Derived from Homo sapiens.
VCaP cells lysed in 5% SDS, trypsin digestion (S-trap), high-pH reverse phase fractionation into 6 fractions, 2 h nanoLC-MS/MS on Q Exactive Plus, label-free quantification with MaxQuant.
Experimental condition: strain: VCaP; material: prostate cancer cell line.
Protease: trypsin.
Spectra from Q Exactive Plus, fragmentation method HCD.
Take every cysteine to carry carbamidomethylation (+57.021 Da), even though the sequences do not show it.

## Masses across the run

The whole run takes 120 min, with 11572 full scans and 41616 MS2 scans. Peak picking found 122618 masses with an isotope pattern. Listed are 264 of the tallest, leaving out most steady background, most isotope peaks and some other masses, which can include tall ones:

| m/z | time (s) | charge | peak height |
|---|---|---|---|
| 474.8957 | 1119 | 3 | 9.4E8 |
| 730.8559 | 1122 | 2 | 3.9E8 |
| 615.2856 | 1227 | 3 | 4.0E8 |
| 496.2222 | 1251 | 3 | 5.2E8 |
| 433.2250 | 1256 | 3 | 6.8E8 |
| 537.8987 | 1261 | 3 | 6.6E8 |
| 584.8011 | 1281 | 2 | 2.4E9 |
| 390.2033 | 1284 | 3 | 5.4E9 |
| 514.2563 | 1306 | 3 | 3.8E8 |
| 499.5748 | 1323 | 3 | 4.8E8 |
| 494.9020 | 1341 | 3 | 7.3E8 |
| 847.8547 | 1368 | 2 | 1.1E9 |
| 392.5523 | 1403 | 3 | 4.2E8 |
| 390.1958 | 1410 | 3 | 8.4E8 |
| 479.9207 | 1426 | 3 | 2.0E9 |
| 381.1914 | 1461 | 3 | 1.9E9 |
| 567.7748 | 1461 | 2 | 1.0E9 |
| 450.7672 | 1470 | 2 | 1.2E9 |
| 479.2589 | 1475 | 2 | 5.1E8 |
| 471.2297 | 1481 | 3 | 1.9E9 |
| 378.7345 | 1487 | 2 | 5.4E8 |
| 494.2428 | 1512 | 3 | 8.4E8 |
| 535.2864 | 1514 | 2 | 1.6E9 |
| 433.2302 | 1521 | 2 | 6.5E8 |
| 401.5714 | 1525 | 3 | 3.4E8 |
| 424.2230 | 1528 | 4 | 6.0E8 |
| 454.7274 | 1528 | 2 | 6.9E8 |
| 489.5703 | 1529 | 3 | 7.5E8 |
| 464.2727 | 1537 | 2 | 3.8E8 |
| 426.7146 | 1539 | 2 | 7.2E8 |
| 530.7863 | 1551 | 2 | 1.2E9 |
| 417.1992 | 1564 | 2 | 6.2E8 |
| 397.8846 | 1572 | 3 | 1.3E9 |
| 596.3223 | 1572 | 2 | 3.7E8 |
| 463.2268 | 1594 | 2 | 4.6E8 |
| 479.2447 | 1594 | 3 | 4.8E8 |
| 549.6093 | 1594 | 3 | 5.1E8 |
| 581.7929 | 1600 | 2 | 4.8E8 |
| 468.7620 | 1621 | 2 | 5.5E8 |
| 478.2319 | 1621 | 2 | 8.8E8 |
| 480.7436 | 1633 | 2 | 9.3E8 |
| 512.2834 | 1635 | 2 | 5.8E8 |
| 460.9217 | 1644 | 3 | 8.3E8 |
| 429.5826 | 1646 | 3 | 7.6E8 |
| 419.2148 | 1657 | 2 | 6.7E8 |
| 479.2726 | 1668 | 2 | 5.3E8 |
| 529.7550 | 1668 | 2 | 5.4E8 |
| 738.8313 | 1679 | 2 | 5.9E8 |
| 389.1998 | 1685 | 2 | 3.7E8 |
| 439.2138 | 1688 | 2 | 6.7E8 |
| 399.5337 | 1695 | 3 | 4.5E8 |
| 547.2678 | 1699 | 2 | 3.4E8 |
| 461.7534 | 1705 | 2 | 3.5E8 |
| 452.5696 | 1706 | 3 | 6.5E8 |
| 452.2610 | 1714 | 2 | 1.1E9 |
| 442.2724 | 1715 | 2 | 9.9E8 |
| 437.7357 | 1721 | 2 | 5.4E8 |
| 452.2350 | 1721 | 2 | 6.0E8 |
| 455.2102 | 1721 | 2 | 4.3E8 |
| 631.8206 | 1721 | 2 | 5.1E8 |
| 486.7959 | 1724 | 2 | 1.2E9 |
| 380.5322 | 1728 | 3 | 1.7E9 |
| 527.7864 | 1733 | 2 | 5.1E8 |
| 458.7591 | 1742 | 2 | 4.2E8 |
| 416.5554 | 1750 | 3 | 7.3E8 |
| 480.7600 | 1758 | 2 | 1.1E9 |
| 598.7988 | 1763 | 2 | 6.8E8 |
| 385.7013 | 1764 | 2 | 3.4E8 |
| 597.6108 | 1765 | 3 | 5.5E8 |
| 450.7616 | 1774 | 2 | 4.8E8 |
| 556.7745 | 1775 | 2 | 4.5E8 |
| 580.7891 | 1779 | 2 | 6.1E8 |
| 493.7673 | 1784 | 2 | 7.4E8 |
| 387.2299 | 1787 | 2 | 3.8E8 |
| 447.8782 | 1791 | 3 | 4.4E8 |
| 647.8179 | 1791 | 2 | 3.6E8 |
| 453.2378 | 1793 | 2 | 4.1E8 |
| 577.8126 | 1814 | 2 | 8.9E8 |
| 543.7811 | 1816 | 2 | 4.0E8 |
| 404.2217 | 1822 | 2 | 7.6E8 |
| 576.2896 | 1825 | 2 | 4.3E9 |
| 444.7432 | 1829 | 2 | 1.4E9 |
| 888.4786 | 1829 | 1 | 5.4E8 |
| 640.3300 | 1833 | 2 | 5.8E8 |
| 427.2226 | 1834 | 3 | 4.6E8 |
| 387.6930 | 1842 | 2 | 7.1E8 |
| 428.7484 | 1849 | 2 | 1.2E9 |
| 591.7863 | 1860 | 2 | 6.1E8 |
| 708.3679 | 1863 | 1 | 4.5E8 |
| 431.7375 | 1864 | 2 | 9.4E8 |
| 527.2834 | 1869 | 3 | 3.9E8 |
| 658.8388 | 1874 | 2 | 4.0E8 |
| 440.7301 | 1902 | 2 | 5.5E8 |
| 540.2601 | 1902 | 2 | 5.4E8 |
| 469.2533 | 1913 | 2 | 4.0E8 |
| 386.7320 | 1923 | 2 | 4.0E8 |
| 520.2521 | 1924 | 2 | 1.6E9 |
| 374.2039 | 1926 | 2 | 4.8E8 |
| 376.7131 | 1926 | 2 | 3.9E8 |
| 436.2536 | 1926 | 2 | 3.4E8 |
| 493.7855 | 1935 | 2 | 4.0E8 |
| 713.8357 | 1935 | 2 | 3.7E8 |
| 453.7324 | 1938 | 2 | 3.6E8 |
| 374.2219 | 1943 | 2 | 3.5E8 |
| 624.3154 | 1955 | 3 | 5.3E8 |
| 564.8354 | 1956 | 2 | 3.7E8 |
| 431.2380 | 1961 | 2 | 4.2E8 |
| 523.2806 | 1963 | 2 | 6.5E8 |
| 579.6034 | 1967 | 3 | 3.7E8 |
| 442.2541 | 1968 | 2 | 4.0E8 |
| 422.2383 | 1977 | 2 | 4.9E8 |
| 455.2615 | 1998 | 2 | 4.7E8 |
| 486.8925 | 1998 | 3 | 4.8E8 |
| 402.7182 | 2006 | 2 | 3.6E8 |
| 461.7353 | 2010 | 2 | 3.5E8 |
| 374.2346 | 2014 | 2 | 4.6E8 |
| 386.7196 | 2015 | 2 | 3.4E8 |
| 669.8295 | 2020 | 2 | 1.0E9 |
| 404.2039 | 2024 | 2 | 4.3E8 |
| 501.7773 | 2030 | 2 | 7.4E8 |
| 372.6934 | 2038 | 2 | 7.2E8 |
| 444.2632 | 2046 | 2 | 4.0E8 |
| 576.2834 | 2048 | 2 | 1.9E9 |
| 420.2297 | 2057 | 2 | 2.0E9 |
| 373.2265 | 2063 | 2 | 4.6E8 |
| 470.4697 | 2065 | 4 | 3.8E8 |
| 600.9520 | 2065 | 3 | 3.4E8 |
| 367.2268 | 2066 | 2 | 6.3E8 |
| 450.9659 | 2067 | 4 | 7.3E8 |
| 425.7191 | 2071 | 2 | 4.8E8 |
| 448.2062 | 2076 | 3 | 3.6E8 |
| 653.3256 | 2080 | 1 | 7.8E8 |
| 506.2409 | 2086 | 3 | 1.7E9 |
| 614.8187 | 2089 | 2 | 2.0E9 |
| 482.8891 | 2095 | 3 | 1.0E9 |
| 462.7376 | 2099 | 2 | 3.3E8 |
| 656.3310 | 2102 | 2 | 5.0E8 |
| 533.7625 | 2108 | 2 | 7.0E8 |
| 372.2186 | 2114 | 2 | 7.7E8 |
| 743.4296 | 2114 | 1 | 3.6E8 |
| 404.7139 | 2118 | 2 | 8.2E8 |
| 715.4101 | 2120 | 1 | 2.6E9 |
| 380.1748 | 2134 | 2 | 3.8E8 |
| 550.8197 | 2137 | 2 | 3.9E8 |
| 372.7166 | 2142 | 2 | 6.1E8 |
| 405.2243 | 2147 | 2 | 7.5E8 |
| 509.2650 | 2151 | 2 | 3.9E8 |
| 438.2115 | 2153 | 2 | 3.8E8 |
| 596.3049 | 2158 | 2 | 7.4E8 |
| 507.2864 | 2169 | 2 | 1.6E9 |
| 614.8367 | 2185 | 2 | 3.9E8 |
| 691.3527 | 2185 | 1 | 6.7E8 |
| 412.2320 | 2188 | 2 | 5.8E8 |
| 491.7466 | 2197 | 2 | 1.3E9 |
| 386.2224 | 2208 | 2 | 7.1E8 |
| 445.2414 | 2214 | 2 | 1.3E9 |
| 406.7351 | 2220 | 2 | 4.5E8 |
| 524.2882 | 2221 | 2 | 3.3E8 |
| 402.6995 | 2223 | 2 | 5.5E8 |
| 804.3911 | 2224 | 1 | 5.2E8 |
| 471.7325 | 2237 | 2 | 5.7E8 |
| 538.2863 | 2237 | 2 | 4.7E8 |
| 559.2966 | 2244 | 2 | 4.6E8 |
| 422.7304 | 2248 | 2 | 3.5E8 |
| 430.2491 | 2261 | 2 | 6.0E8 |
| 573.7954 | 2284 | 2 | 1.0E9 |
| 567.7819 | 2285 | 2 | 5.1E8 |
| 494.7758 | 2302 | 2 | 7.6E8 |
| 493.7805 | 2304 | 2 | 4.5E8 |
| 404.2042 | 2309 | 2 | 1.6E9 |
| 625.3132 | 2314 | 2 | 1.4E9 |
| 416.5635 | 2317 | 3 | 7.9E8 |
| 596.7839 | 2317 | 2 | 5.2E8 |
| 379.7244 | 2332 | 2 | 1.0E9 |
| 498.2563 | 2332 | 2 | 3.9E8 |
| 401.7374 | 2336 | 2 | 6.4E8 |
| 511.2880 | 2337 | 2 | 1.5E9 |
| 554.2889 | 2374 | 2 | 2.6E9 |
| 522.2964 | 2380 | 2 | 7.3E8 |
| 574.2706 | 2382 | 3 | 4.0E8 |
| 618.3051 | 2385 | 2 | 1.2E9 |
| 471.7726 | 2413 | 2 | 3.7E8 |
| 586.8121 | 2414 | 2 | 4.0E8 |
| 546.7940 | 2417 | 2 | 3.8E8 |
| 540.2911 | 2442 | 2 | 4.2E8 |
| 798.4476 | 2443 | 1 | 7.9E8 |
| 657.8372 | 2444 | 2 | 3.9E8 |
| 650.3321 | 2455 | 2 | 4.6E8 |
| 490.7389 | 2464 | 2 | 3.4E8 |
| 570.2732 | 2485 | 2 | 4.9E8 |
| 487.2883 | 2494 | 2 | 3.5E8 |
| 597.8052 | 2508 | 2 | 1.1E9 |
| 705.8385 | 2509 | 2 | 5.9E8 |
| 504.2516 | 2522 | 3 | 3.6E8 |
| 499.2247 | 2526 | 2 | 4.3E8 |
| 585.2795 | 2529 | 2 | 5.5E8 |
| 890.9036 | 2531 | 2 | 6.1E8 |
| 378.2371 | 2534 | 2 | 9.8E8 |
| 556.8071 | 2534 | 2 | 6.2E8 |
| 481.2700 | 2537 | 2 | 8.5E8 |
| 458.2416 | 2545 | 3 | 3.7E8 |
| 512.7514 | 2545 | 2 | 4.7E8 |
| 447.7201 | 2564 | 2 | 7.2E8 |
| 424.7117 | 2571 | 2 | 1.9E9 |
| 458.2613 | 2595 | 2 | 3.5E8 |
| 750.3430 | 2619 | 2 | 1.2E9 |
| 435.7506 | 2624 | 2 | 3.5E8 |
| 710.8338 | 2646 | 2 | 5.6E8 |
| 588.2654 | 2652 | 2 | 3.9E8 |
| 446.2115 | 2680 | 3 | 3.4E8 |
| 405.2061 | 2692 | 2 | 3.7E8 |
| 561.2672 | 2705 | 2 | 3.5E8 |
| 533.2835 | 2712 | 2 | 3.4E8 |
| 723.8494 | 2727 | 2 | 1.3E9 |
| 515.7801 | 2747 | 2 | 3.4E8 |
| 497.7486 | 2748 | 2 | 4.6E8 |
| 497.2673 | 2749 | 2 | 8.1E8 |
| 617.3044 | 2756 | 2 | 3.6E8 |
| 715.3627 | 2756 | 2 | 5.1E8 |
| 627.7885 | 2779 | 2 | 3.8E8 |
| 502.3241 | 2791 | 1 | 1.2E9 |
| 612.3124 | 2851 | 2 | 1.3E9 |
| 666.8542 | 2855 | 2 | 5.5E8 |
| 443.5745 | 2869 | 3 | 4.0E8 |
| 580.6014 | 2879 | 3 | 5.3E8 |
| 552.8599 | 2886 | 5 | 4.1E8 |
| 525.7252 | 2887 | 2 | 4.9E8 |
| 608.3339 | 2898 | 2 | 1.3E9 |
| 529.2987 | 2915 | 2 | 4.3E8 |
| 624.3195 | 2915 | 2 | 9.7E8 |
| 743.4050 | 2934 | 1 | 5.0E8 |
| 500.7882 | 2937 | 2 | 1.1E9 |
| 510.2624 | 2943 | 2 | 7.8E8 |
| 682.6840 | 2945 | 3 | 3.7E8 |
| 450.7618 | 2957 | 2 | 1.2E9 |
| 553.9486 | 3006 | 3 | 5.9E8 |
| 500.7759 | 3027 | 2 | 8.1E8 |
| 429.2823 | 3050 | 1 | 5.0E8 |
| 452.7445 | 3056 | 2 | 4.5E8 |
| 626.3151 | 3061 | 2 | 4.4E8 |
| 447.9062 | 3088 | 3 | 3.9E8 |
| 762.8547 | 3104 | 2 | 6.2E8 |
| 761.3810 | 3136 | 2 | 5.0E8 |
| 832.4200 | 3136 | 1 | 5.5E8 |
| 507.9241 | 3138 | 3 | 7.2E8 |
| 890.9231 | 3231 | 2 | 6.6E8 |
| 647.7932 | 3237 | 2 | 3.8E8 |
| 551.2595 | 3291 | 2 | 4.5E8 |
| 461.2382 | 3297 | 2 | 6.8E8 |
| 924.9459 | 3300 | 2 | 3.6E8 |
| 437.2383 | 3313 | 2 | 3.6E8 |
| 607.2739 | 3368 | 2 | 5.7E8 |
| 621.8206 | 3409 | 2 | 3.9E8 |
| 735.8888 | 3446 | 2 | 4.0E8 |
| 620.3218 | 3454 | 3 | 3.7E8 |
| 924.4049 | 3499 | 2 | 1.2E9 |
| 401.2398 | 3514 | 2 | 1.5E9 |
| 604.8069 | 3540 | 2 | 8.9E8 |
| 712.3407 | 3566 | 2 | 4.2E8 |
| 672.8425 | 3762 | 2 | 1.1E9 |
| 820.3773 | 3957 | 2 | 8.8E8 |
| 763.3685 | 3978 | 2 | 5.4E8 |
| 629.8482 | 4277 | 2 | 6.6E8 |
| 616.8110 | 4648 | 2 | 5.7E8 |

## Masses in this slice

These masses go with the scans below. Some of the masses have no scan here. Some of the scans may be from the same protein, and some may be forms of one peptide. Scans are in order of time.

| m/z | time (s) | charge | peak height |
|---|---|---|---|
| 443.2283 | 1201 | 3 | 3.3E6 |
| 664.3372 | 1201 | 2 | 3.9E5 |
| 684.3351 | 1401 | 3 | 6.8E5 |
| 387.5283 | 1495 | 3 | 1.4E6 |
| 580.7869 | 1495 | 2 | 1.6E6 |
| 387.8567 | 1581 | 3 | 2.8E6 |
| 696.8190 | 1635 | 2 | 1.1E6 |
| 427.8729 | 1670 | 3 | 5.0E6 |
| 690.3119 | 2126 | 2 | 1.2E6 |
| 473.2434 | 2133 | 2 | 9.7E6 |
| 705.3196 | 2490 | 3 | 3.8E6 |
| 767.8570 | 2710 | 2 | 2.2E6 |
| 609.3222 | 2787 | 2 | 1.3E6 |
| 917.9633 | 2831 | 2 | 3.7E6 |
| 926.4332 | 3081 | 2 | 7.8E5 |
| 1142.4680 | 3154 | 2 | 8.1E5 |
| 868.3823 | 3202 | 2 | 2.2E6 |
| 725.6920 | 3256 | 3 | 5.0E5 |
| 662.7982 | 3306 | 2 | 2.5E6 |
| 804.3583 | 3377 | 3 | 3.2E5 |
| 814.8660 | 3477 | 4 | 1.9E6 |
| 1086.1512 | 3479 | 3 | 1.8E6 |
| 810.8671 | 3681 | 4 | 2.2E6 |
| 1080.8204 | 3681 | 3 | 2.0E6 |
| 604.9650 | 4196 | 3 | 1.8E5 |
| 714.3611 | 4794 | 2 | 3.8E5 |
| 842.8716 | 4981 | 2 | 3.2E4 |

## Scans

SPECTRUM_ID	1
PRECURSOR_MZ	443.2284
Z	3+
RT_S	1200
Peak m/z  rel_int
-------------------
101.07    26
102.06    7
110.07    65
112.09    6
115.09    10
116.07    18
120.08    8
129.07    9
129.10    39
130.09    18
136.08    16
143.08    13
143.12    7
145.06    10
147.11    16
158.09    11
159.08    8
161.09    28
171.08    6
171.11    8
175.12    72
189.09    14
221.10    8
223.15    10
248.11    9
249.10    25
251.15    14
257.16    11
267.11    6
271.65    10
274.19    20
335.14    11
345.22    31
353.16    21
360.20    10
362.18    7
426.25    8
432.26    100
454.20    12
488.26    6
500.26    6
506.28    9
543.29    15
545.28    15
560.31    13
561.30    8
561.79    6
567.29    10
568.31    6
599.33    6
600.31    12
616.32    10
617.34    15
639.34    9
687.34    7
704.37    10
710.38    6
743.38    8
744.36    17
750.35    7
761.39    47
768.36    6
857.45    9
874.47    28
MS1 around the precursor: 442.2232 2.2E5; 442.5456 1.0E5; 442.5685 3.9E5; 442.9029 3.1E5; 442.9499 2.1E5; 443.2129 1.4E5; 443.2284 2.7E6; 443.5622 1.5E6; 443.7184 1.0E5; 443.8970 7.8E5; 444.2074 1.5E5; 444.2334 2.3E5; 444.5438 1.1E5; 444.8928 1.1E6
Best match: TSQHLGSGQSAVR, 99%
Source protein: Protein TANC1 (TANC1, Q9C0D5)
Peak annotations:
175.12,y1 +R
274.19,y2 +V
345.22,y3 +A
432.26,y4 +S
560.31,y5 +Q
617.34,y6 +G
704.37,y7 +S
761.39,y8 +G
874.47,y9 +L
189.09,b2 +TS
454.20,b4 +QH
567.29,b5 +L
768.36,b8 +GSG
158.09,y1-NH3
257.16,y2-NH3
543.29,y5-NH3
271.65,y5-H2O 2+
600.31,y6-NH3
687.34,y7-NH3
743.38,y8-H2O
744.36,y8-NH3
857.45,y9-NH3
561.79,y11-NH3 2+
171.08,b2-H2O
750.35,b8-H2O
161.09,a2
143.12,int. LG-CO
145.06,int. GS
159.08,int. SA
171.11,int. LG
223.15,int. HL-CO
251.15,int. HL
335.14,int. SQH-H2O
353.16,int. SQH
101.07,imm. Q
110.07,imm. H
112.09,imm. R-NH3

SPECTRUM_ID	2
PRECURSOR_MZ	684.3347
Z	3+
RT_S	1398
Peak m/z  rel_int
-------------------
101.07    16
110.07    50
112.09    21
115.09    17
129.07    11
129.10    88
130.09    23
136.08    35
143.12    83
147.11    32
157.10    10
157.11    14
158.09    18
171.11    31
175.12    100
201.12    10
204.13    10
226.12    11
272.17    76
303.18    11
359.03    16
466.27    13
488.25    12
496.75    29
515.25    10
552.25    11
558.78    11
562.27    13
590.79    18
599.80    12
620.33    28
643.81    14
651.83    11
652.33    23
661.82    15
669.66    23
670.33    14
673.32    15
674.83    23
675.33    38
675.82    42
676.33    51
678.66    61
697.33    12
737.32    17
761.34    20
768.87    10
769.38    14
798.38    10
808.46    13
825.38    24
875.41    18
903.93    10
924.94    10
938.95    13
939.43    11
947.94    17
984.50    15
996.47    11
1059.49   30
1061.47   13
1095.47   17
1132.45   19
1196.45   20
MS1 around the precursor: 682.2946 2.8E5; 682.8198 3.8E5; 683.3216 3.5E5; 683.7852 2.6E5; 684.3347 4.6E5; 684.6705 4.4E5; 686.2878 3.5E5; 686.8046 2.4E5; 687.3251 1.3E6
Best match: RQTEGTYRPSSEEQVGAR, 99%
Source protein: Protein crumbs homolog 3 (CRB3, Q9BUF7)
Peak annotations:
175.12,y1 +R
303.18,y3 +GA
875.41,y8
1059.49,y10 +PS
768.87,y14 2+
947.94,y17 2+ +QTE
515.25,b4
673.32,b6 +GT
496.75,b8 2+ +YR
761.34,b13 2+
825.38,b14 2+ +Q
938.95,b17 2+ +VGA
157.11,y1-H2O
158.09,y1-NH3
599.80,y11-NH3 2+
939.43,y17-NH3 2+
678.66,parent-NH3 3+
101.07,imm. Q
112.09,imm. R-NH3
136.08,imm. Y
769.38,y14 2+ isotope

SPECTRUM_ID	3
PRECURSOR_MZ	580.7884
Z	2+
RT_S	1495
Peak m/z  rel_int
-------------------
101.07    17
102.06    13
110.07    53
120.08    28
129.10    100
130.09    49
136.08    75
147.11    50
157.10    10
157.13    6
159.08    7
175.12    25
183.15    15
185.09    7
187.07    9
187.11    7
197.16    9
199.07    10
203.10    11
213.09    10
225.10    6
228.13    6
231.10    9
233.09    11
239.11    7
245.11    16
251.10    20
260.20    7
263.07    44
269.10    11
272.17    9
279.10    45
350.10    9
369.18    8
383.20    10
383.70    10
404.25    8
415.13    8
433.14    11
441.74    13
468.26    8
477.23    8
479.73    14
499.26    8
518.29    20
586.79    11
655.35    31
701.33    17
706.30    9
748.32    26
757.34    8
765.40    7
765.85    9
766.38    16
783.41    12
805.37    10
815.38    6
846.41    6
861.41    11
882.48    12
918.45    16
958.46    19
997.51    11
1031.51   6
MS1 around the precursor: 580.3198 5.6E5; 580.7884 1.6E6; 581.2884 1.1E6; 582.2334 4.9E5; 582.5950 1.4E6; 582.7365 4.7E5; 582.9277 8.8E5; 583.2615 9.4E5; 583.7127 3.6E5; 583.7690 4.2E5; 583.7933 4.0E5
Best match: YDVQHNGSLK, 99%
Source protein: Inositol hexakisphosphate and diphosphoinositol-pentakisphosphate kinase 2 (PPIP5K2, O43314)
Peak annotations:
147.11,y1 +K
260.20,y2 +L
404.25,y4 +GS
518.29,y5 +N
655.35,y6 +H
783.41,y7 +Q
882.48,y8 +V
441.74,y8 2+
997.51,y9 +D
499.26,y9 2+
279.10,b2 +YD
129.10,y1-H2O
130.09,y1-NH3
765.40,y7-H2O
766.38,y7-NH3
383.20,y7-H2O 2+
383.70,y7-NH3 2+
251.10,a2
228.13,int. VQ
101.07,imm. Q
110.07,imm. H
136.08,imm. Y

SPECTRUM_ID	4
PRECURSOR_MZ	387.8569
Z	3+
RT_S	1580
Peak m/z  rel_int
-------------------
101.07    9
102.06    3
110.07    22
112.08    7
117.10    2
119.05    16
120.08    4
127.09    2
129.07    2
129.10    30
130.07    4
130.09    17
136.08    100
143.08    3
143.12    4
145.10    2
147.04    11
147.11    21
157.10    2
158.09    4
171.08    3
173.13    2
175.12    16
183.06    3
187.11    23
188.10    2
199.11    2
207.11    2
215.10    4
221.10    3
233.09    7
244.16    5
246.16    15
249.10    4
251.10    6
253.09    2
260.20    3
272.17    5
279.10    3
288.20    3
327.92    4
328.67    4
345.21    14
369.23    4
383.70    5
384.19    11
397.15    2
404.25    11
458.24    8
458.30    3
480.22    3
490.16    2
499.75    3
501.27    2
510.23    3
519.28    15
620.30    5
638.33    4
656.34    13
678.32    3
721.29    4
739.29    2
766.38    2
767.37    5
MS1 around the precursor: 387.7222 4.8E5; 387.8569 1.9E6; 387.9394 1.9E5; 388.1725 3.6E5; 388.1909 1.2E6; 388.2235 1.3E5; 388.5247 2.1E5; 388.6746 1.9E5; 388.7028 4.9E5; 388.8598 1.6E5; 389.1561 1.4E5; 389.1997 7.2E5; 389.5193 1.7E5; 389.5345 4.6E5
Compared with scan 3, the neutral mass is about 0.99 Da heavier. Shared peaks include that scan's b2, y1, y2 and y4. Moved by the same mass, divided by the ion's charge: scan 3's y5 to 519.28, y6 to 656.34, y9 2+ to 499.75.
Best match: YDVQHN[+0.9840]GSLK, 99%
Source protein: Inositol hexakisphosphate and diphosphoinositol-pentakisphosphate kinase 2 (PPIP5K2, O43314)
Peak annotations:
147.11,y1 +K
260.20,y2 +L
404.25,y4 +GS
519.28,y5 +N[+0.9840]
656.34,y6 +H
328.67,y6 2+
499.75,y9 2+ +DVQ
279.10,b2 +YD
129.10,y1-H2O
130.09,y1-NH3
501.27,y5-H2O
638.33,y6-H2O
766.38,y7-H2O
767.37,y7-NH3
383.70,y7-H2O 2+
384.19,y7-NH3 2+
251.10,a2
187.11,int. DV-CO
215.10,int. DV
253.09,int. HN[+0.9840]
397.15,int. HN[+0.9840]GS
480.22,int. DVQH
101.07,imm. Q
110.07,imm. H
136.08,imm. Y

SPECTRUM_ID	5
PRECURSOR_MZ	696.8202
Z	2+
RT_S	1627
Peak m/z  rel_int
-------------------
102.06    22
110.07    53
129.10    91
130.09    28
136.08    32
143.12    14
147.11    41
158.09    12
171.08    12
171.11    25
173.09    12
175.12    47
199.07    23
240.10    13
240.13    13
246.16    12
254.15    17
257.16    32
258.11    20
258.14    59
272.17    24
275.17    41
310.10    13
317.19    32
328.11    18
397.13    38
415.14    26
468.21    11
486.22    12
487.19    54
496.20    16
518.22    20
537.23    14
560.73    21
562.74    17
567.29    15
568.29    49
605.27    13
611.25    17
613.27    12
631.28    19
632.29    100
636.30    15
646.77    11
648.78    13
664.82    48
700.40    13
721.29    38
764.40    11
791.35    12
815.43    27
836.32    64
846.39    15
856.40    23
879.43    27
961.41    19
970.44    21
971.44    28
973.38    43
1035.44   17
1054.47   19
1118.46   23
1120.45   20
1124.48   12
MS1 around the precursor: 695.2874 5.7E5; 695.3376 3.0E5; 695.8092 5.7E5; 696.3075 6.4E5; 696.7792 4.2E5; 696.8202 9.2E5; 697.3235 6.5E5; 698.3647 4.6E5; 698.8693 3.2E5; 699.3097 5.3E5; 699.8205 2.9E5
Best match: ESE[-18.0106]SVDKVM[+15.9949]DQK, 55%; else ES[-18.0106]ESVDKVM[+15.9949]DQK, 25%; else something else, 20%
The doubt is over which residue is modified.
Source protein: Heterogeneous nuclear ribonucleoprotein D0 (HNRNPD, Q14103)
Peak annotations (best match):
147.11,y1 +K
275.17,y2 +Q
537.23,y4 +M[+15.9949]D
636.30,y5 +V
764.40,y6 +K
879.43,y7 +D
328.11,b3 +ESE[-18.0106]
415.14,b4 +S
856.40,b8
1118.46,b10 +M[+15.9949]D
129.10,y1-H2O
130.09,y1-NH3
257.16,y2-H2O
258.14,y2-NH3
700.40,y6-CH4SO
815.43,y7-CH4SO
199.07,b2-H2O
310.10,b3-H2O
397.13,b4-H2O
496.20,b5-H2O
1054.47,b10-CH4SO
102.06,a1
664.82,parent-CH4SO 2+

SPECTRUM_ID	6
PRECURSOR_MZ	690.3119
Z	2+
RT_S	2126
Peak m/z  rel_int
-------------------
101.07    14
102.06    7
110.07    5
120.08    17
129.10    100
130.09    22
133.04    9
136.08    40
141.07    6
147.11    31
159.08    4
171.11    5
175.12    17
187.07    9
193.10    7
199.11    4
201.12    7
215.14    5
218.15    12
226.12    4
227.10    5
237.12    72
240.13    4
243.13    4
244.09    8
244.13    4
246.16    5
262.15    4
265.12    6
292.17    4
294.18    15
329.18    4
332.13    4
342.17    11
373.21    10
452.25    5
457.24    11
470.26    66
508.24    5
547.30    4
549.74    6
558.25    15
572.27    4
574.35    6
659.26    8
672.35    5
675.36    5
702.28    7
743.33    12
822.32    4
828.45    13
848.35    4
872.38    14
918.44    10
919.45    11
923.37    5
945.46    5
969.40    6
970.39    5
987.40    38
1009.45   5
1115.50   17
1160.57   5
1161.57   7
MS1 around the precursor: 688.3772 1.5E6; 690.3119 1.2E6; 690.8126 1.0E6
Best match: TYKDEGNDYFK, 99%
Source protein: Tetratricopeptide repeat protein 4 (TTC4, O95801)
Peak annotations:
147.11,y1 +K
294.18,y2 +F
457.24,y3 +Y
572.27,y4 +D
743.33,y6 +GN
872.38,y7 +E
987.40,y8 +D
1115.50,y9 +K
558.25,y9 2+
265.12,b2 +TY
508.24,b4 +KD
923.37,b8
129.10,y1-H2O
130.09,y1-NH3
969.40,y8-H2O
970.39,y8-NH3
549.74,y9-NH3 2+
237.12,a2
159.08,int. EG-CO
187.07,int. EG
244.13,int. KD
292.17,int. YK
102.06,imm. E
120.08,imm. F
136.08,imm. Y

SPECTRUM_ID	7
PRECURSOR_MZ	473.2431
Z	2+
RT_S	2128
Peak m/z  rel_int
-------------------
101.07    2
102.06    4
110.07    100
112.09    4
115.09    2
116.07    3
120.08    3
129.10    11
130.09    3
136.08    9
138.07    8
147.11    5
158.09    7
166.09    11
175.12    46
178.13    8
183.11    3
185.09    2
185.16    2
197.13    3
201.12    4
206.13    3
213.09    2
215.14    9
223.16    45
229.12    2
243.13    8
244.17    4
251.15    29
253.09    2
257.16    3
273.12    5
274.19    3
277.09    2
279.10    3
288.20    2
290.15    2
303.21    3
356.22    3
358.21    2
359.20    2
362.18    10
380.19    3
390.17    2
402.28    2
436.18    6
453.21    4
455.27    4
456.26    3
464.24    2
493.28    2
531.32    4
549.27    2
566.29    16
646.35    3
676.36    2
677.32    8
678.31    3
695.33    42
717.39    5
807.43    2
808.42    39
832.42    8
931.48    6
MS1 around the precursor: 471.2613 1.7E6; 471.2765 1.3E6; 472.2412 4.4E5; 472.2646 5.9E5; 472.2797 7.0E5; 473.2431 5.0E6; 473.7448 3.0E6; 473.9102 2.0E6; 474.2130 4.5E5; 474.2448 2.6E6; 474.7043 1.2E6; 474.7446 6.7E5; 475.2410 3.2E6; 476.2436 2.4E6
Best match: HLELYDR, 99%
Source protein: U3 small nucleolar RNA-associated protein 15 homolog (UTP15, Q8TED0)
Peak annotations:
175.12,y1 +R
290.15,y2 +D
453.21,y3 +Y
566.29,y4 +L
695.33,y5 +E
808.42,y6 +L
251.15,b2 +HL
380.19,b3 +E
493.28,b4 +L
158.09,y1-NH3
273.12,y2-NH3
436.18,y3-NH3
549.27,y4-NH3
677.32,y5-H2O
678.31,y5-NH3
362.18,b3-H2O
223.16,a2
464.24,parent-H2O 2+
215.14,int. LE-CO
243.13,int. LE
279.10,int. YD
356.22,int. LEL
102.06,imm. E
110.07,imm. H
112.09,imm. R-NH3
136.08,imm. Y
Likely interfering peptide: VM[+15.9949]EIVDADEKVR [z=3] - y2 274.19, y3 402.28, y4 531.32, y5 646.35, y6 717.39, y7 832.42, y8 931.48

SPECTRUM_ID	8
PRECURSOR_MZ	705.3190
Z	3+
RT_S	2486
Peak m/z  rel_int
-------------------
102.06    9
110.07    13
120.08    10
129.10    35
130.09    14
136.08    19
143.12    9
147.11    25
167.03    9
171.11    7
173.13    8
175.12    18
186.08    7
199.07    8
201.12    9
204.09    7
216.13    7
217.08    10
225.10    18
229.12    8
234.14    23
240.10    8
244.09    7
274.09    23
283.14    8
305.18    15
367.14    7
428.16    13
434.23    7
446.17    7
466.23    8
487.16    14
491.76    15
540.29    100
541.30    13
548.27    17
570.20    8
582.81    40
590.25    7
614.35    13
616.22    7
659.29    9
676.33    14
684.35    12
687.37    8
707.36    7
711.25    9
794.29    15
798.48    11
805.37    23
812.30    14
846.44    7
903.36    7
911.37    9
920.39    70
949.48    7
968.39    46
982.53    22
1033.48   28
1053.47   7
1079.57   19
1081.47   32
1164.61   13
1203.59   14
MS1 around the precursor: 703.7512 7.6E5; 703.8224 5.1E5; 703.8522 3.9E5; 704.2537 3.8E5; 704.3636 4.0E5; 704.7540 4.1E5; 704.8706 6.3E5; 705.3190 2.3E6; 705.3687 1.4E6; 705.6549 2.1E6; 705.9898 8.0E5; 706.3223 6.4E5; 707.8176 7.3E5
Best match: SHPGCGDTVGLIDEQNEASK, 99%
Source protein: TBC1 domain family member 30 (TBC1D30, Q9Y2I9)
Peak annotations:
147.11,y1 +K
234.14,y2 +S
305.18,y3 +A
434.23,y4 +E
548.27,y5 +N
676.33,y6 +Q
805.37,y7 +E
920.39,y8 +D
1033.48,y9 +I
1203.59,y11 +GL
225.10,b2 +SH
711.25,b7
812.30,b8 +T
911.37,b9 +V
968.39,b10 +G
1081.47,b11 +L
129.10,y1-H2O
130.09,y1-NH3
216.13,y2-H2O
659.29,y6-NH3
903.36,y8-NH3
794.29,b8-H2O
1053.47,a11
143.12,int. GL-CO
171.11,int. GL
173.13,int. TV-CO
199.07,int. DT-H2O
201.12,int. TV
217.08,int. DT
229.12,int. ID
244.09,int. NE
487.16,int. PGCGD
102.06,imm. E
110.07,imm. H

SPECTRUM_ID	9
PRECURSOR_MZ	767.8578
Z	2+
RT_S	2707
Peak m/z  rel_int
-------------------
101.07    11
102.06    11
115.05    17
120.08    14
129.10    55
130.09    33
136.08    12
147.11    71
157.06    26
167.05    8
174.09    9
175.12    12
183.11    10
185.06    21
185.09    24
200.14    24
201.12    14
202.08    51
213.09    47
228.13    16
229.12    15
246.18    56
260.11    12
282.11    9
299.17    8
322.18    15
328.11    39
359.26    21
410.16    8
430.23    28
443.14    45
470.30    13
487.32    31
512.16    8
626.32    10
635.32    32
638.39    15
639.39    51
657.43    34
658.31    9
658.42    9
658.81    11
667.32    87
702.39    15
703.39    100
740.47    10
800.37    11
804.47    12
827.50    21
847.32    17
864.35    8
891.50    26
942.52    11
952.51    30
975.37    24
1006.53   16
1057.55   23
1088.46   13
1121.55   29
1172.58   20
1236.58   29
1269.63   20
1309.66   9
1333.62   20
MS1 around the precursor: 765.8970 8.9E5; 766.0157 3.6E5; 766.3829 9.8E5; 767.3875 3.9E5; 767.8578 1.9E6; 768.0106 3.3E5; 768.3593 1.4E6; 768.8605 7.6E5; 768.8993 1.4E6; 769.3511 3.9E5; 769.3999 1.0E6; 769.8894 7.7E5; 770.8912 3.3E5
Best match: SNPDDDSM[+15.9949]GIQIVK, 99%
Source protein: TBC1 domain family member 30 (TBC1D30, Q9Y2I9)
Peak annotations:
147.11,y1 +K
246.18,y2 +V
359.26,y3 +I
487.32,y4 +Q
657.43,y6 +GI
804.47,y7 +M[+15.9949]
891.50,y8 +S
1006.53,y9 +D
1121.55,y10 +D
1236.58,y11 +D
1333.62,y12 +P
667.32,y12 2+
202.08,b2 +SN
129.10,y1-H2O
130.09,y1-NH3
470.30,y4-NH3
827.50,y8-CH4SO
942.52,y9-CH4SO
1057.55,y10-CH4SO
1172.58,y11-CH4SO
1269.63,y12-CH4SO
635.32,y12-CH4SO 2+
658.31,y12-H2O 2+
185.06,b2-NH3
282.11,b3-NH3
512.16,b5-NH3
174.09,a2
299.17,int. GIQ
328.11,int. PDD
443.14,int. PDDD
101.07,imm. Q
658.81,y12-H2O 2+ isotope

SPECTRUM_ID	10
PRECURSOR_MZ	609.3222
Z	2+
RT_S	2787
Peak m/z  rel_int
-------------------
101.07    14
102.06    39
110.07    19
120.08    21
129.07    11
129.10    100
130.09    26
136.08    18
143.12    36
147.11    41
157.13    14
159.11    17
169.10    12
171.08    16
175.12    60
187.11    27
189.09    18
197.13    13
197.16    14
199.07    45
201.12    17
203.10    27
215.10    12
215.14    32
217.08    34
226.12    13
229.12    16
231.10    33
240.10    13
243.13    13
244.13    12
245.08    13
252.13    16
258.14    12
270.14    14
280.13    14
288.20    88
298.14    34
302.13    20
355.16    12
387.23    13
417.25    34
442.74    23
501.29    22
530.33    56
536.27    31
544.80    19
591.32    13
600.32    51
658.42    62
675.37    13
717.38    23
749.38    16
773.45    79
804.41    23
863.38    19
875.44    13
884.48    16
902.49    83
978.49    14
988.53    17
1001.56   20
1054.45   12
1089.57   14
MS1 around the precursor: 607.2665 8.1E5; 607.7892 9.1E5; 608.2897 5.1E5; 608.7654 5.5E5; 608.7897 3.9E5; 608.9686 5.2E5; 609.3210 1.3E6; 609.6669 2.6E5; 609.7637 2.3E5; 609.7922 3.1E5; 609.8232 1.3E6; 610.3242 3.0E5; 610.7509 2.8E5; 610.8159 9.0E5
Best match: ESVEDKLELR, 99%
Source protein: THO complex subunit 7 (THOC7, Q6I9Y2)
Peak annotations:
175.12,y1 +R
288.20,y2 +L
417.25,y3 +E
530.33,y4 +L
658.42,y5 +K
773.45,y6 +D
387.23,y6 2+
902.49,y7 +E
1001.56,y8 +V
501.29,y8 2+
544.80,y9 2+ +S
217.08,b2 +ES
884.48,y7-H2O
442.74,y7-H2O 2+
199.07,b2-H2O
298.14,b3-H2O
102.06,a1
189.09,a2
600.32,parent-H2O 2+
159.11,int. SV-CO
169.10,int. SV-H2O
187.11,int. SV
201.12,int. VE-CO
215.14,int. LE-CO
229.12,int. VE
243.13,int. LE
244.13,int. DK
245.08,int. ED

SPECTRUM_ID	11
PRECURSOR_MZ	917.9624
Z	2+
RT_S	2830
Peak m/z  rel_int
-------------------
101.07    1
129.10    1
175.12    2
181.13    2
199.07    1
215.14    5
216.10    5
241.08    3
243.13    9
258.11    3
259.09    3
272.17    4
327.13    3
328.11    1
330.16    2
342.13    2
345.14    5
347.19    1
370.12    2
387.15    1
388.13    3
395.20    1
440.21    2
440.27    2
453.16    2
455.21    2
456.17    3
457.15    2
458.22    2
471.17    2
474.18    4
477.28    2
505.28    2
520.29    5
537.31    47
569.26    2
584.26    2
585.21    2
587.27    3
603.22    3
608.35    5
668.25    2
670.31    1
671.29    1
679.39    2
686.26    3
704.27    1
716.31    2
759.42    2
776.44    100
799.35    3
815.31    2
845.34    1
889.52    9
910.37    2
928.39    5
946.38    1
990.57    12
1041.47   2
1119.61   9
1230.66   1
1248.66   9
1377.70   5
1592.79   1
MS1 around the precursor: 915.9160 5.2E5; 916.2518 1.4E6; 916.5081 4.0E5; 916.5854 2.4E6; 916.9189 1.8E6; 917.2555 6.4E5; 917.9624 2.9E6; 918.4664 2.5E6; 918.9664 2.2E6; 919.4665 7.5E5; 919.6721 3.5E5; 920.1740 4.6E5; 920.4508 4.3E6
Best match: LESQEEETIPAAPPAPR, 99%
Source protein: TBC1 domain family member 30 (TBC1D30, Q9Y2I9)
Peak annotations:
175.12,y1 +R
272.17,y2 +P
440.27,y4 +PA
537.31,y5 +P
608.35,y6 +A
679.39,y7 +A
776.44,y8 +P
889.52,y9 +I
990.57,y10 +T
1119.61,y11 +E
1248.66,y12 +E
1377.70,y13 +E
1592.79,y15 +SQ
243.13,b2 +LE
330.16,b3 +S
458.22,b4 +Q
587.27,b5 +E
716.31,b6 +E
845.34,b7 +E
520.29,y5-NH3
759.42,y8-NH3
569.26,b5-H2O
928.39,b8-H2O
1041.47,b9-H2O
215.14,a2
216.10,int. SQ
241.08,int. EE-H2O
258.11,int. QE
259.09,int. EE
327.13,int. ESQ-H2O
345.14,int. ESQ
370.12,int. EEE-H2O
387.15,int. QEE
388.13,int. EEE
474.18,int. ESQE
505.28,int. PAAPPA
101.07,imm. Q

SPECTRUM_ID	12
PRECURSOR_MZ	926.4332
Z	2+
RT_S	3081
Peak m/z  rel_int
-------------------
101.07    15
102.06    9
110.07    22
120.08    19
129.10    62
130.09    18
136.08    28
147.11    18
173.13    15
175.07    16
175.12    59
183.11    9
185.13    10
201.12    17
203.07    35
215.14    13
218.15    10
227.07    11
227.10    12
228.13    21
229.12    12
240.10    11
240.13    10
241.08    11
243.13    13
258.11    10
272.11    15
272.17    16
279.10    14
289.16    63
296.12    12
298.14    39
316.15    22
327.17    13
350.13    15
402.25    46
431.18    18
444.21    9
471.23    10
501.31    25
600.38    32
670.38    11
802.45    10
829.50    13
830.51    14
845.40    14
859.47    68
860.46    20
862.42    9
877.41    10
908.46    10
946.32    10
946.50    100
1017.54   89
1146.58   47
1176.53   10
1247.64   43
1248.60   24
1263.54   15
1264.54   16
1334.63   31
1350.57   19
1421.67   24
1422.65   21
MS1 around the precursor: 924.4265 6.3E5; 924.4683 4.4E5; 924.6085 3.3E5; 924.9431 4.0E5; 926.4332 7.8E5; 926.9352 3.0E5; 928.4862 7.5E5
Best match: DSLDSSTEASGSDVVLGGR, 99%
Source protein: TBC1 domain family member 30 (TBC1D30, Q9Y2I9)
Peak annotations:
175.12,y1 +R
289.16,y3 +GG
402.25,y4 +L
501.31,y5 +V
600.38,y6 +V
802.45,y8 +SD
859.47,y9 +G
946.50,y10 +S
1017.54,y11 +A
1146.58,y12 +E
1247.64,y13 +T
1334.63,y14 +S
1421.67,y15 +S
203.07,b2 +DS
316.15,b3 +L
431.18,b4 +D
298.14,b3-H2O
175.07,a2
173.13,int. SL-CO
183.11,int. SL-H2O
201.12,int. SL
228.13,int. LGG
229.12,int. LD
102.06,imm. E

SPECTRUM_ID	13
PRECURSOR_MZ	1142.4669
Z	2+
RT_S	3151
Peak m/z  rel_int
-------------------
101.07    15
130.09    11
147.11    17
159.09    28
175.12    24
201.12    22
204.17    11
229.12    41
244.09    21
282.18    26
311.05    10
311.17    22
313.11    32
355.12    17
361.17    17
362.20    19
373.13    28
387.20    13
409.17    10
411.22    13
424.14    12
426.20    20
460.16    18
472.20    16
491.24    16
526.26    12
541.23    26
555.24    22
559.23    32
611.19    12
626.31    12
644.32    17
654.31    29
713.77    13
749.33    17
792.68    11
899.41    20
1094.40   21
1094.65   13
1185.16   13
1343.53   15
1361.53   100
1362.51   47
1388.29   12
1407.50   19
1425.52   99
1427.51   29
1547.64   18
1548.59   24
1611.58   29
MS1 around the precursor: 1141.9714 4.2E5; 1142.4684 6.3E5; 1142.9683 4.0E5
Best match: VEDQSIWPSM[+15.9949]DDDEEESGAK picked at isotope +1, 99%
Source protein: Transmembrane protein 115 (TMEM115, Q12893)
Peak annotations:
147.11,y1 +K
362.20,y4 +SGA
491.24,y5 +E
749.33,y7 +EE
1094.40,y10 +DDD
1425.52,y13 +PSM[+15.9949]
1611.58,y14 +W
229.12,b2 +VE
472.20,b4 +DQ
559.23,b5 +S
130.09,y1-NH3
1361.53,y13-CH4SO
1407.50,y13-H2O
541.23,b5-H2O
654.31,b6-H2O
201.12,a2
355.12,int. EDQ-H2O
373.13,int. EDQ
387.20,int. SIW
460.16,int. EDQS
101.07,imm. Q
159.09,imm. W

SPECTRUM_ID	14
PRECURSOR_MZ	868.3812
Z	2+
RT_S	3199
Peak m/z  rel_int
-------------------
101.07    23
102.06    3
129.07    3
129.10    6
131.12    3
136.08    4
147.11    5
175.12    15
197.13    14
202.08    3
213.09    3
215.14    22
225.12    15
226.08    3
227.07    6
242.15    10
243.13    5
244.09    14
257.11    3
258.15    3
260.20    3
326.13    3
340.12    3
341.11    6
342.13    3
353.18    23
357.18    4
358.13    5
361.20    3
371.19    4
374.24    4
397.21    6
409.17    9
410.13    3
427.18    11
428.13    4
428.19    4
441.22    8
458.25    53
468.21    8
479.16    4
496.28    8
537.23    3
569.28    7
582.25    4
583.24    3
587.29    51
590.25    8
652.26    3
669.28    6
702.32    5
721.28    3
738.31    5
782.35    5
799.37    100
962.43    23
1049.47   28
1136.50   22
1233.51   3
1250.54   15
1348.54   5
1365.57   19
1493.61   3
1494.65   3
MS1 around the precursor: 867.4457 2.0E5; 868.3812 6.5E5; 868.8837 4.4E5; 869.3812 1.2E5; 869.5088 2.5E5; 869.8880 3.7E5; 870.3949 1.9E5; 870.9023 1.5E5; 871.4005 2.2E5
Best match: ELQDNSSYPDEPWR, 99%
Source protein: RalBP1-associated Eps domain-containing protein 2 (REPS2, Q8NFH8)
Peak annotations:
175.12,y1 +R
361.20,y2 +W
458.25,y3 +P
587.29,y4 +E
702.32,y5 +D
799.37,y6 +P
962.43,y7 +Y
1049.47,y8 +S
1136.50,y9 +S
1250.54,y10 +N
1365.57,y11 +D
243.13,b2 +EL
371.19,b3 +Q
441.22,y3-NH3
569.28,y4-H2O
782.35,y6-NH3
1233.51,y10-NH3
1348.54,y11-NH3
738.31,y12-H2O 2+
225.12,b2-H2O
353.18,b3-H2O
468.21,b4-H2O
582.25,b5-H2O
669.28,b6-H2O
102.06,a1
215.14,a2
202.08,int. NS
213.09,int. PD
242.15,int. LQ
244.09,int. QD
342.13,int. PDE
357.18,int. LQD
358.13,int. QDN
101.07,imm. Q
136.08,imm. Y

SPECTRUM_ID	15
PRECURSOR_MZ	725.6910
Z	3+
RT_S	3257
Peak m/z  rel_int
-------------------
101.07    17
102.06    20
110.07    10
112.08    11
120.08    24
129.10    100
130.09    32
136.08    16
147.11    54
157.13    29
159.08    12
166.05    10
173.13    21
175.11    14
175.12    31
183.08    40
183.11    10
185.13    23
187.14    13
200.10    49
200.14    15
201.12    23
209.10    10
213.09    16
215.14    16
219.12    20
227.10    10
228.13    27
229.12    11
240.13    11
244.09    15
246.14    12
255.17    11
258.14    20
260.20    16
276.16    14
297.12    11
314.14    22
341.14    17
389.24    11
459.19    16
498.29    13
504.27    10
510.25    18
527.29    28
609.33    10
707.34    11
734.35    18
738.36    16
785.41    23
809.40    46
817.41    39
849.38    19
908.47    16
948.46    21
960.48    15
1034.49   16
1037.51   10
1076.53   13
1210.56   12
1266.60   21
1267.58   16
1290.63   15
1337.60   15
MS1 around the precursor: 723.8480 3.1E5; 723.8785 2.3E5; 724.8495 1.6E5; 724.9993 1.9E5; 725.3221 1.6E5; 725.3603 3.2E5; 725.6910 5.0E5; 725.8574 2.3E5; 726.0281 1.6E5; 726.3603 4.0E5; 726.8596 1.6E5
Best match: AQNLNPM[+15.9949]VDVKVDTEDIEK picked at isotope +1, 45%; else AQNLN[+0.9840]PM[+15.9949]VDVKVDTEDIEK, 40%
The extra dalton could be deamidation or an isotope peak.
Source protein: SUMO-activating enzyme subunit 1 (SAE1, Q9UBE0)
Peak annotations (best match):
147.11,y1 +K
276.16,y2 +E
389.24,y3 +I
504.27,y4 +D
734.35,y6 +TE
849.38,y7 +D
948.46,y8 +V
1076.53,y9 +K
1290.63,y11 +DV
817.41,y14 2+ +PM[+15.9949]V
200.10,b2 +AQ
314.14,b3 +N
129.10,y1-H2O
130.09,y1-NH3
258.14,y2-H2O
183.08,b2-NH3
297.12,b3-NH3
459.19,int. PM[+15.9949]VD
101.07,imm. Q
102.06,imm. E

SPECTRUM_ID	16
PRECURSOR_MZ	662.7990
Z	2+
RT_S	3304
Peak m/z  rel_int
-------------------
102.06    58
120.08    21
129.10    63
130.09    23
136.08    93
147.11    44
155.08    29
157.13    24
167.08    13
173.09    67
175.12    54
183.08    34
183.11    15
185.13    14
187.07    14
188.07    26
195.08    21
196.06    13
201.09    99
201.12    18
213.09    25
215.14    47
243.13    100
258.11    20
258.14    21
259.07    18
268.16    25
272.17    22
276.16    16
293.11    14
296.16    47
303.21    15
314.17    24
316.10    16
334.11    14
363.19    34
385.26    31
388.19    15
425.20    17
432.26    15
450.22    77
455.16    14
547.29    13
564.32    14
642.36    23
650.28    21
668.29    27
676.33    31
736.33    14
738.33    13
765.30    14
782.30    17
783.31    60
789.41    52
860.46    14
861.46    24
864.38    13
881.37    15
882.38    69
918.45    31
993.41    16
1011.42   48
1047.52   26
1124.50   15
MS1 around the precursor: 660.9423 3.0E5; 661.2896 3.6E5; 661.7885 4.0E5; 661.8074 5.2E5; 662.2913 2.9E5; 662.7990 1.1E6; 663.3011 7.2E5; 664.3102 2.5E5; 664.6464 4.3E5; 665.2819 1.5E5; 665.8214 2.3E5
Best match: EALEVDW[+31.9898]SSEK, 90%
Source protein: SUMO-activating enzyme subunit 1 (SAE1, Q9UBE0)
Peak annotations:
147.11,y1 +K
276.16,y2 +E
363.19,y3 +S
450.22,y4 +S
668.29,y5 +W[+31.9898]
783.31,y6 +D
882.38,y7 +V
1011.42,y8 +E
1124.50,y9 +L
201.09,b2 +EA
314.17,b3 +L
129.10,y1-H2O
130.09,y1-NH3
258.14,y2-H2O
650.28,y5-H2O
765.30,y6-H2O
864.38,y7-H2O
993.41,y8-H2O
183.08,b2-H2O
296.16,b3-H2O
425.20,b4-H2O
102.06,a1
173.09,a2
157.13,int. AL-CO
185.13,int. AL
215.14,int. LE-CO
243.13,int. LE
334.11,int. DW[+31.9898]

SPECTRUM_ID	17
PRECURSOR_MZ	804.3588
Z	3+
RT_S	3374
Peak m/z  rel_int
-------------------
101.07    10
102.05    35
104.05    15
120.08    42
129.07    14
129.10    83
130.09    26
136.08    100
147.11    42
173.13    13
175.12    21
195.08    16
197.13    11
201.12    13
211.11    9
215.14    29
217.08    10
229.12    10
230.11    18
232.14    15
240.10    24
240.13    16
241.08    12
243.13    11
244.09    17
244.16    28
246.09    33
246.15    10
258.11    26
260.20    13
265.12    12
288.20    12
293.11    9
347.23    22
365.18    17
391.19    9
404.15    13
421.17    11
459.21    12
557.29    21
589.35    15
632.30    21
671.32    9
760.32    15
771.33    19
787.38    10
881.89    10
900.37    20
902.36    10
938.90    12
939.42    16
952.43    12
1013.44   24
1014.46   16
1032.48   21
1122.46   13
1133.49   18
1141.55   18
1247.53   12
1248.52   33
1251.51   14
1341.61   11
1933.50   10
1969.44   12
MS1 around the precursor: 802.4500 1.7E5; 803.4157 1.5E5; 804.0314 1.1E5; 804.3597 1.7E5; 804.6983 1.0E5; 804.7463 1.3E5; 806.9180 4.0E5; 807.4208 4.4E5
Best match: QEYLN[+0.9840]EYEAEKIEYNESMK, 70%; else QEYLNEYEAEKIEYNESMK picked at isotope +1, 20%
The extra dalton could be deamidation or an isotope peak.
Source protein: SWI/SNF-related matrix-associated actin-dependent regulator of chromatin subfamily E member 1 (SMARCE1, Q969G3)
Peak annotations (best match):
147.11,y1 +K
365.18,y3 +SM
771.33,y6 +YNE
900.37,y7 +E
1013.44,y8 +I
1141.55,y9 +K
671.32,y11 2+ +AE
881.89,y14 2+ +EYE
939.42,y15 2+ +N[+0.9840]
258.11,b2 +QE
421.17,b3 +Y
129.10,y1-H2O
130.09,y1-NH3
1133.49,y18-NH3 2+
240.10,b2-H2O
241.08,b2-NH3
404.15,b3-NH3
760.32,b6-H2O
101.07,a1
230.11,a2
102.05,imm. E
104.05,imm. M
136.08,imm. Y

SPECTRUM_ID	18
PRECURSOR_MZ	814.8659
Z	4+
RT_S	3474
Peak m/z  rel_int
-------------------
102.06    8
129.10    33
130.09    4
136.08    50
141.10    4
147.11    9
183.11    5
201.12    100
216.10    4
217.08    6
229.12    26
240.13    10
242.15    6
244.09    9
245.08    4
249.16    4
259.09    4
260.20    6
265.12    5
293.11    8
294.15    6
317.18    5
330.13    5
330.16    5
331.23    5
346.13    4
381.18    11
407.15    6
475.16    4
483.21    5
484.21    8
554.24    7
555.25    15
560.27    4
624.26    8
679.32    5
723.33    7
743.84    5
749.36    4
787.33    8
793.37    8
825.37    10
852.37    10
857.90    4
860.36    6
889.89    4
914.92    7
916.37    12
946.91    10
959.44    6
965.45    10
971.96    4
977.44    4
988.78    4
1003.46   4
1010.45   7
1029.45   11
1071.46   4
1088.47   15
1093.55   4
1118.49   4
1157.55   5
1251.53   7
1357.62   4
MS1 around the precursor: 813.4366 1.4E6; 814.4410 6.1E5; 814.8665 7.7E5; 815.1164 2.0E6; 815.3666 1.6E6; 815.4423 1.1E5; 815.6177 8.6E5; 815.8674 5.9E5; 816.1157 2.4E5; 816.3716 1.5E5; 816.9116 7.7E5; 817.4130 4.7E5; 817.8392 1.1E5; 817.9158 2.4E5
Best match: DLTDEEKQEYLNEYEAEKIEYNESM[+15.9949]K, 99%
Source protein: SWI/SNF-related matrix-associated actin-dependent regulator of chromatin subfamily E member 1 (SMARCE1, Q969G3)
Peak annotations:
147.11,y1 +K
294.15,y2 +M[+15.9949]
381.18,y3 +S
624.26,y5 +NE
787.33,y6 +Y
916.37,y7 +E
1029.45,y8 +I
1157.55,y9 +K
1357.62,y11 +AE
679.32,y11 2+
743.84,y12 2+ +E
825.37,y13 2+ +Y
889.89,y14 2+ +E
946.91,y15 2+ +N
1003.46,y16 2+ +L
229.12,b2 +DL
330.16,b3 +T
1088.47,b9
1251.53,b10 +Y
129.10,y1-H2O
130.09,y1-NH3
317.18,y3-CH4SO
560.27,y5-CH4SO
723.33,y6-CH4SO
852.37,y7-CH4SO
965.45,y8-CH4SO
1093.55,y9-CH4SO
793.37,y13-CH4SO 2+
914.92,y15-CH4SO 2+
201.12,a2
216.10,int. NE-CO
217.08,int. TD
244.09,int. NE
245.08,int. DE
259.09,int. EE
265.12,int. EY-CO
293.11,int. EY
346.13,int. TDE
407.15,int. NEY
102.06,imm. E
136.08,imm. Y

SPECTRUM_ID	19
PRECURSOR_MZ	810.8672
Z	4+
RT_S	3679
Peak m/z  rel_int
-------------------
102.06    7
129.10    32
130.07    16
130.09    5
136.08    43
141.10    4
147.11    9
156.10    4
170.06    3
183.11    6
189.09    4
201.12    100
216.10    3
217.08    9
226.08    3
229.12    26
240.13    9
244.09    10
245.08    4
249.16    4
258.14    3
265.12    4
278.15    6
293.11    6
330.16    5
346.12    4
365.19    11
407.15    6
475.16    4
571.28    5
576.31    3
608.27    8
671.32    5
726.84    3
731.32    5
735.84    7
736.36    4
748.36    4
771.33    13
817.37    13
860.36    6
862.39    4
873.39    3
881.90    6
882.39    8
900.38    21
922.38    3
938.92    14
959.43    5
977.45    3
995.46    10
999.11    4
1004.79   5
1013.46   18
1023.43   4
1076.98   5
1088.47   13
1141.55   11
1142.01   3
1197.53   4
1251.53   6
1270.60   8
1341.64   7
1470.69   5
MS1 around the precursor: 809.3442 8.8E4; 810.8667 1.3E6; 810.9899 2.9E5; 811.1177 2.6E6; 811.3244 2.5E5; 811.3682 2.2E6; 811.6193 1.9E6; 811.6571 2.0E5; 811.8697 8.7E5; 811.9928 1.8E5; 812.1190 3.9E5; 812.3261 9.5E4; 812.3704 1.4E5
Relative to scan 18, this peptide measures about 15.99 Da lighter. The peaks in common include that scan's b2, b3, b9, b10 and y1. Shifted by that mass: scan 18's y2 to 278.15, y3 to 365.19, y5 to 608.27, y6 to 771.33, y7 to 900.38.
Best match: DLTDEEKQEYLNEYEAEKIEYNESMK, 99%
Source protein: SWI/SNF-related matrix-associated actin-dependent regulator of chromatin subfamily E member 1 (SMARCE1, Q969G3)
Peak annotations:
147.11,y1 +K
278.15,y2 +M
365.19,y3 +S
608.27,y5 +NE
771.33,y6 +Y
900.38,y7 +E
1013.46,y8 +I
1141.55,y9 +K
571.28,y9 2+
1270.60,y10 +E
1341.64,y11 +A
671.32,y11 2+
1470.69,y12 +E
735.84,y12 2+
817.37,y13 2+ +Y
881.90,y14 2+ +E
938.92,y15 2+ +N
995.46,y16 2+ +L
1076.98,y17 2+ +Y
1004.79,y24 3+
229.12,b2 +DL
330.16,b3 +T
959.43,b8
1088.47,b9 +E
1251.53,b10 +Y
129.10,y1-H2O
130.09,y1-NH3
726.84,y12-H2O 2+
731.32,b12-NH3 2+
201.12,a2
189.09,int. TD-CO
216.10,int. NE-CO
217.08,int. TD
226.08,int. NE-H2O
240.13,int. EK-H2O
244.09,int. NE
245.08,int. DE
258.14,int. EK
265.12,int. EY-CO
293.11,int. EY
346.12,int. TDE
407.15,int. NEY
475.16,int. TDEE
102.06,imm. E
136.08,imm. Y

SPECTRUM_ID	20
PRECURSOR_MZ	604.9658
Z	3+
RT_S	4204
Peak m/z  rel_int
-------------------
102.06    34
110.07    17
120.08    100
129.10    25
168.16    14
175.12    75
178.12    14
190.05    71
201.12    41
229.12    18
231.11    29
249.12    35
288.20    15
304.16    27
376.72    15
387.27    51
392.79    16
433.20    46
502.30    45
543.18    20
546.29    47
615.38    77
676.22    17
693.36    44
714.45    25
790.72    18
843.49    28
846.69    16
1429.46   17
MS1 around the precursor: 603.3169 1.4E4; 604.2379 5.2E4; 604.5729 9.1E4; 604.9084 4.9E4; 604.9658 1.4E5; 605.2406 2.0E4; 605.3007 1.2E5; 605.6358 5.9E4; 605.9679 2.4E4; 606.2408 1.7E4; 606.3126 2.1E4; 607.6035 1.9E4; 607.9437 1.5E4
Best match: [+42.0106]-M[+15.9949]EGHKAEEEVLDVLR, 99%
Source protein: BTB/POZ domain-containing protein KCTD18 (KCTD18, Q6PI47)
Peak annotations:
175.12,y1 +R
288.20,y2 +L
387.27,y3 +V
502.30,y4 +D
615.38,y5 +L
714.45,y6 +V
843.49,y7 +E
190.05,b1 +[+42.0106]-M[+15.9949]
201.12,int. EV-CO
229.12,int. EV
102.06,imm. E
110.07,imm. H

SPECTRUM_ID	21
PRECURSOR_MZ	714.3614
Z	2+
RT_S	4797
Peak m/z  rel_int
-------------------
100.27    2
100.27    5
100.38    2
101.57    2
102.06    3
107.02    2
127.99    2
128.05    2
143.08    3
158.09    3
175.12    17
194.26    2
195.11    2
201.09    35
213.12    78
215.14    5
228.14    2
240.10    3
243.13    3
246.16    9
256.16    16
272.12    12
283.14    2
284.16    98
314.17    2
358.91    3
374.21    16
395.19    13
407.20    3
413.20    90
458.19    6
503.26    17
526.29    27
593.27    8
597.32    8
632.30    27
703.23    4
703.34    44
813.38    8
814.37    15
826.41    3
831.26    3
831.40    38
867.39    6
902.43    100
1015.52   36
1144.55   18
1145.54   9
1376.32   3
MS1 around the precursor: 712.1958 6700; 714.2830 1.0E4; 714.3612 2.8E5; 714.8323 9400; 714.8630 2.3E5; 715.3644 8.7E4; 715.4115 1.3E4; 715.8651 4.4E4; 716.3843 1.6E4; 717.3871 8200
Best match: [+27.9949]-IAAEIAQAEEQAR, 90%
Source protein: SWI/SNF-related matrix-associated actin-dependent regulator of chromatin subfamily E member 1 (SMARCE1, Q969G3)
Peak annotations:
175.12,y1 +R
246.16,y2 +A
374.21,y3 +Q
503.26,y4 +E
632.30,y5 +E
703.34,y6 +A
831.40,y7 +Q
902.43,y8 +A
1015.52,y9 +I
1144.55,y10 +E
213.12,b2 +[+27.9949]-IA
284.16,b3 +A
413.20,b4 +E
526.29,b5 +I
597.32,b6 +A
158.09,y1-NH3
813.38,y7-H2O
814.37,y7-NH3
407.20,y7-H2O 2+
195.11,b2-H2O
395.19,b4-H2O
256.16,a3
143.08,int. AA
201.09,int. AE
215.14,int. EI-CO
243.13,int. EI
272.12,int. AAE
314.17,int. AEI
458.19,int. QAEE
102.06,imm. E

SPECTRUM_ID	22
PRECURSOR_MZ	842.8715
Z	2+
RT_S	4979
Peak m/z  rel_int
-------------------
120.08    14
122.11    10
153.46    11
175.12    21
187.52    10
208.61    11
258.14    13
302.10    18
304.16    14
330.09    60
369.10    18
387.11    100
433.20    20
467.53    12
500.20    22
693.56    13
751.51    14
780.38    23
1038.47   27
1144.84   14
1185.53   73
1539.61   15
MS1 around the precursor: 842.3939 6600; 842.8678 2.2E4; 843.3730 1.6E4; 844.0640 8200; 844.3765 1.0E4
Best match: [+27.9949]-GDEGIFEESFIEER, 85%; else something else, 15%
Source protein: Sorting nexin-12 (SNX12, Q9UMY4)
Peak annotations:
175.12,y1 +R
304.16,y2 +E
433.20,y3 +E
780.38,y6 +SFI
1038.47,y8 +EE
1185.53,y9 +F
330.09,b3 +[+27.9949]-GDE
387.11,b4 +G
500.20,b5 +I
369.10,b4-H2O
302.10,a3
120.08,imm. F

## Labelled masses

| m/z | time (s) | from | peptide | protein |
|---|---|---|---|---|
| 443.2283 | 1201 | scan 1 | TSQHLGSGQSAVR | TANC1 |
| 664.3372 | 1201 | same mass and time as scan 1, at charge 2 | TSQHLGSGQSAVR | TANC1 |
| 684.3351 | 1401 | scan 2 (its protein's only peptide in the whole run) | RQTEGTYRPSSEEQVGAR | CRB3 (rests on one peptide) |
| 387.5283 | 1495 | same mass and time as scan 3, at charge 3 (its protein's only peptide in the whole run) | YDVQHNGSLK | PPIP5K2 (rests on one peptide) |
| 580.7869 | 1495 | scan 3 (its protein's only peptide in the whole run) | YDVQHNGSLK | PPIP5K2 (rests on one peptide) |
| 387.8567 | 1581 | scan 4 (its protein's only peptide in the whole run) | YDVQHN[+0.9840]GSLK | PPIP5K2 (rests on one peptide) |
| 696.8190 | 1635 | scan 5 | ESE[-18.0106]SVDKVM[+15.9949]DQK (site uncertain) | HNRNPD |
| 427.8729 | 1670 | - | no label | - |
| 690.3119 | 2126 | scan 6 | TYKDEGNDYFK | TTC4 |
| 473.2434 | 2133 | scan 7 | HLELYDR | UTP15 |
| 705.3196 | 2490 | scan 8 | SHPGCGDTVGLIDEQNEASK | TBC1D30 |
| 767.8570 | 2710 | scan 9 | SNPDDDSM[+15.9949]GIQIVK | TBC1D30 |
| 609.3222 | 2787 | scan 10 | ESVEDKLELR | THOC7 |
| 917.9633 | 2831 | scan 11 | LESQEEETIPAAPPAPR | TBC1D30 |
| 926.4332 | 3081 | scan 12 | DSLDSSTEASGSDVVLGGR | TBC1D30 |
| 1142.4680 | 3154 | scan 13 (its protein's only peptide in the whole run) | VEDQSIWPSM[+15.9949]DDDEEESGAK picked at isotope +1 | TMEM115 (rests on one peptide) |
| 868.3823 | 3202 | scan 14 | ELQDNSSYPDEPWR | REPS2 |
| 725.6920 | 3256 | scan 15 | AQNLNPM[+15.9949]VDVKVDTEDIEK picked at isotope +1 (uncertain) | SAE1 |
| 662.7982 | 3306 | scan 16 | EALEVDW[+31.9898]SSEK | SAE1 |
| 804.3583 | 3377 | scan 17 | QEYLN[+0.9840]EYEAEKIEYNESMK (uncertain) | SMARCE1 |
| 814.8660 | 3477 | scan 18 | DLTDEEKQEYLNEYEAEKIEYNESM[+15.9949]K | SMARCE1 |
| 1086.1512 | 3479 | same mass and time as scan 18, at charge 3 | DLTDEEKQEYLNEYEAEKIEYNESM[+15.9949]K | SMARCE1 |
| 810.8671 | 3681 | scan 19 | DLTDEEKQEYLNEYEAEKIEYNESMK | SMARCE1 |
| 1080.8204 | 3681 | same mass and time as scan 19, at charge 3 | DLTDEEKQEYLNEYEAEKIEYNESMK | SMARCE1 |
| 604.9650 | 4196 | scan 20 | [+42.0106]-M[+15.9949]EGHKAEEEVLDVLR | KCTD18 |
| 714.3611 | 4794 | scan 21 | [+27.9949]-IAAEIAQAEEQAR | SMARCE1 |
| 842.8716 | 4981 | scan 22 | [+27.9949]-GDEGIFEESFIEER | SNX12 |

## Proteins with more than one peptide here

- Scans 8, 9, 11 and 12: 4 peptides of TBC1 domain family member 30 (TBC1D30, Q9Y2I9). These scans cover residues 28-44, 113-131, 286-299 and 744-763 of its 924 residues.
- Scans 15 and 16: 2 peptides of SUMO-activating enzyme subunit 1 (SAE1, Q9UBE0). These scans cover residues 99-117 and 218-228 of its 346 residues.
- Scans 17, 18, 19 and 21: 3 peptides of SWI/SNF-related matrix-associated actin-dependent regulator of chromatin subfamily E member 1 (SMARCE1, Q969G3). These scans cover residues 106-131 and 285-297 of its 411 residues.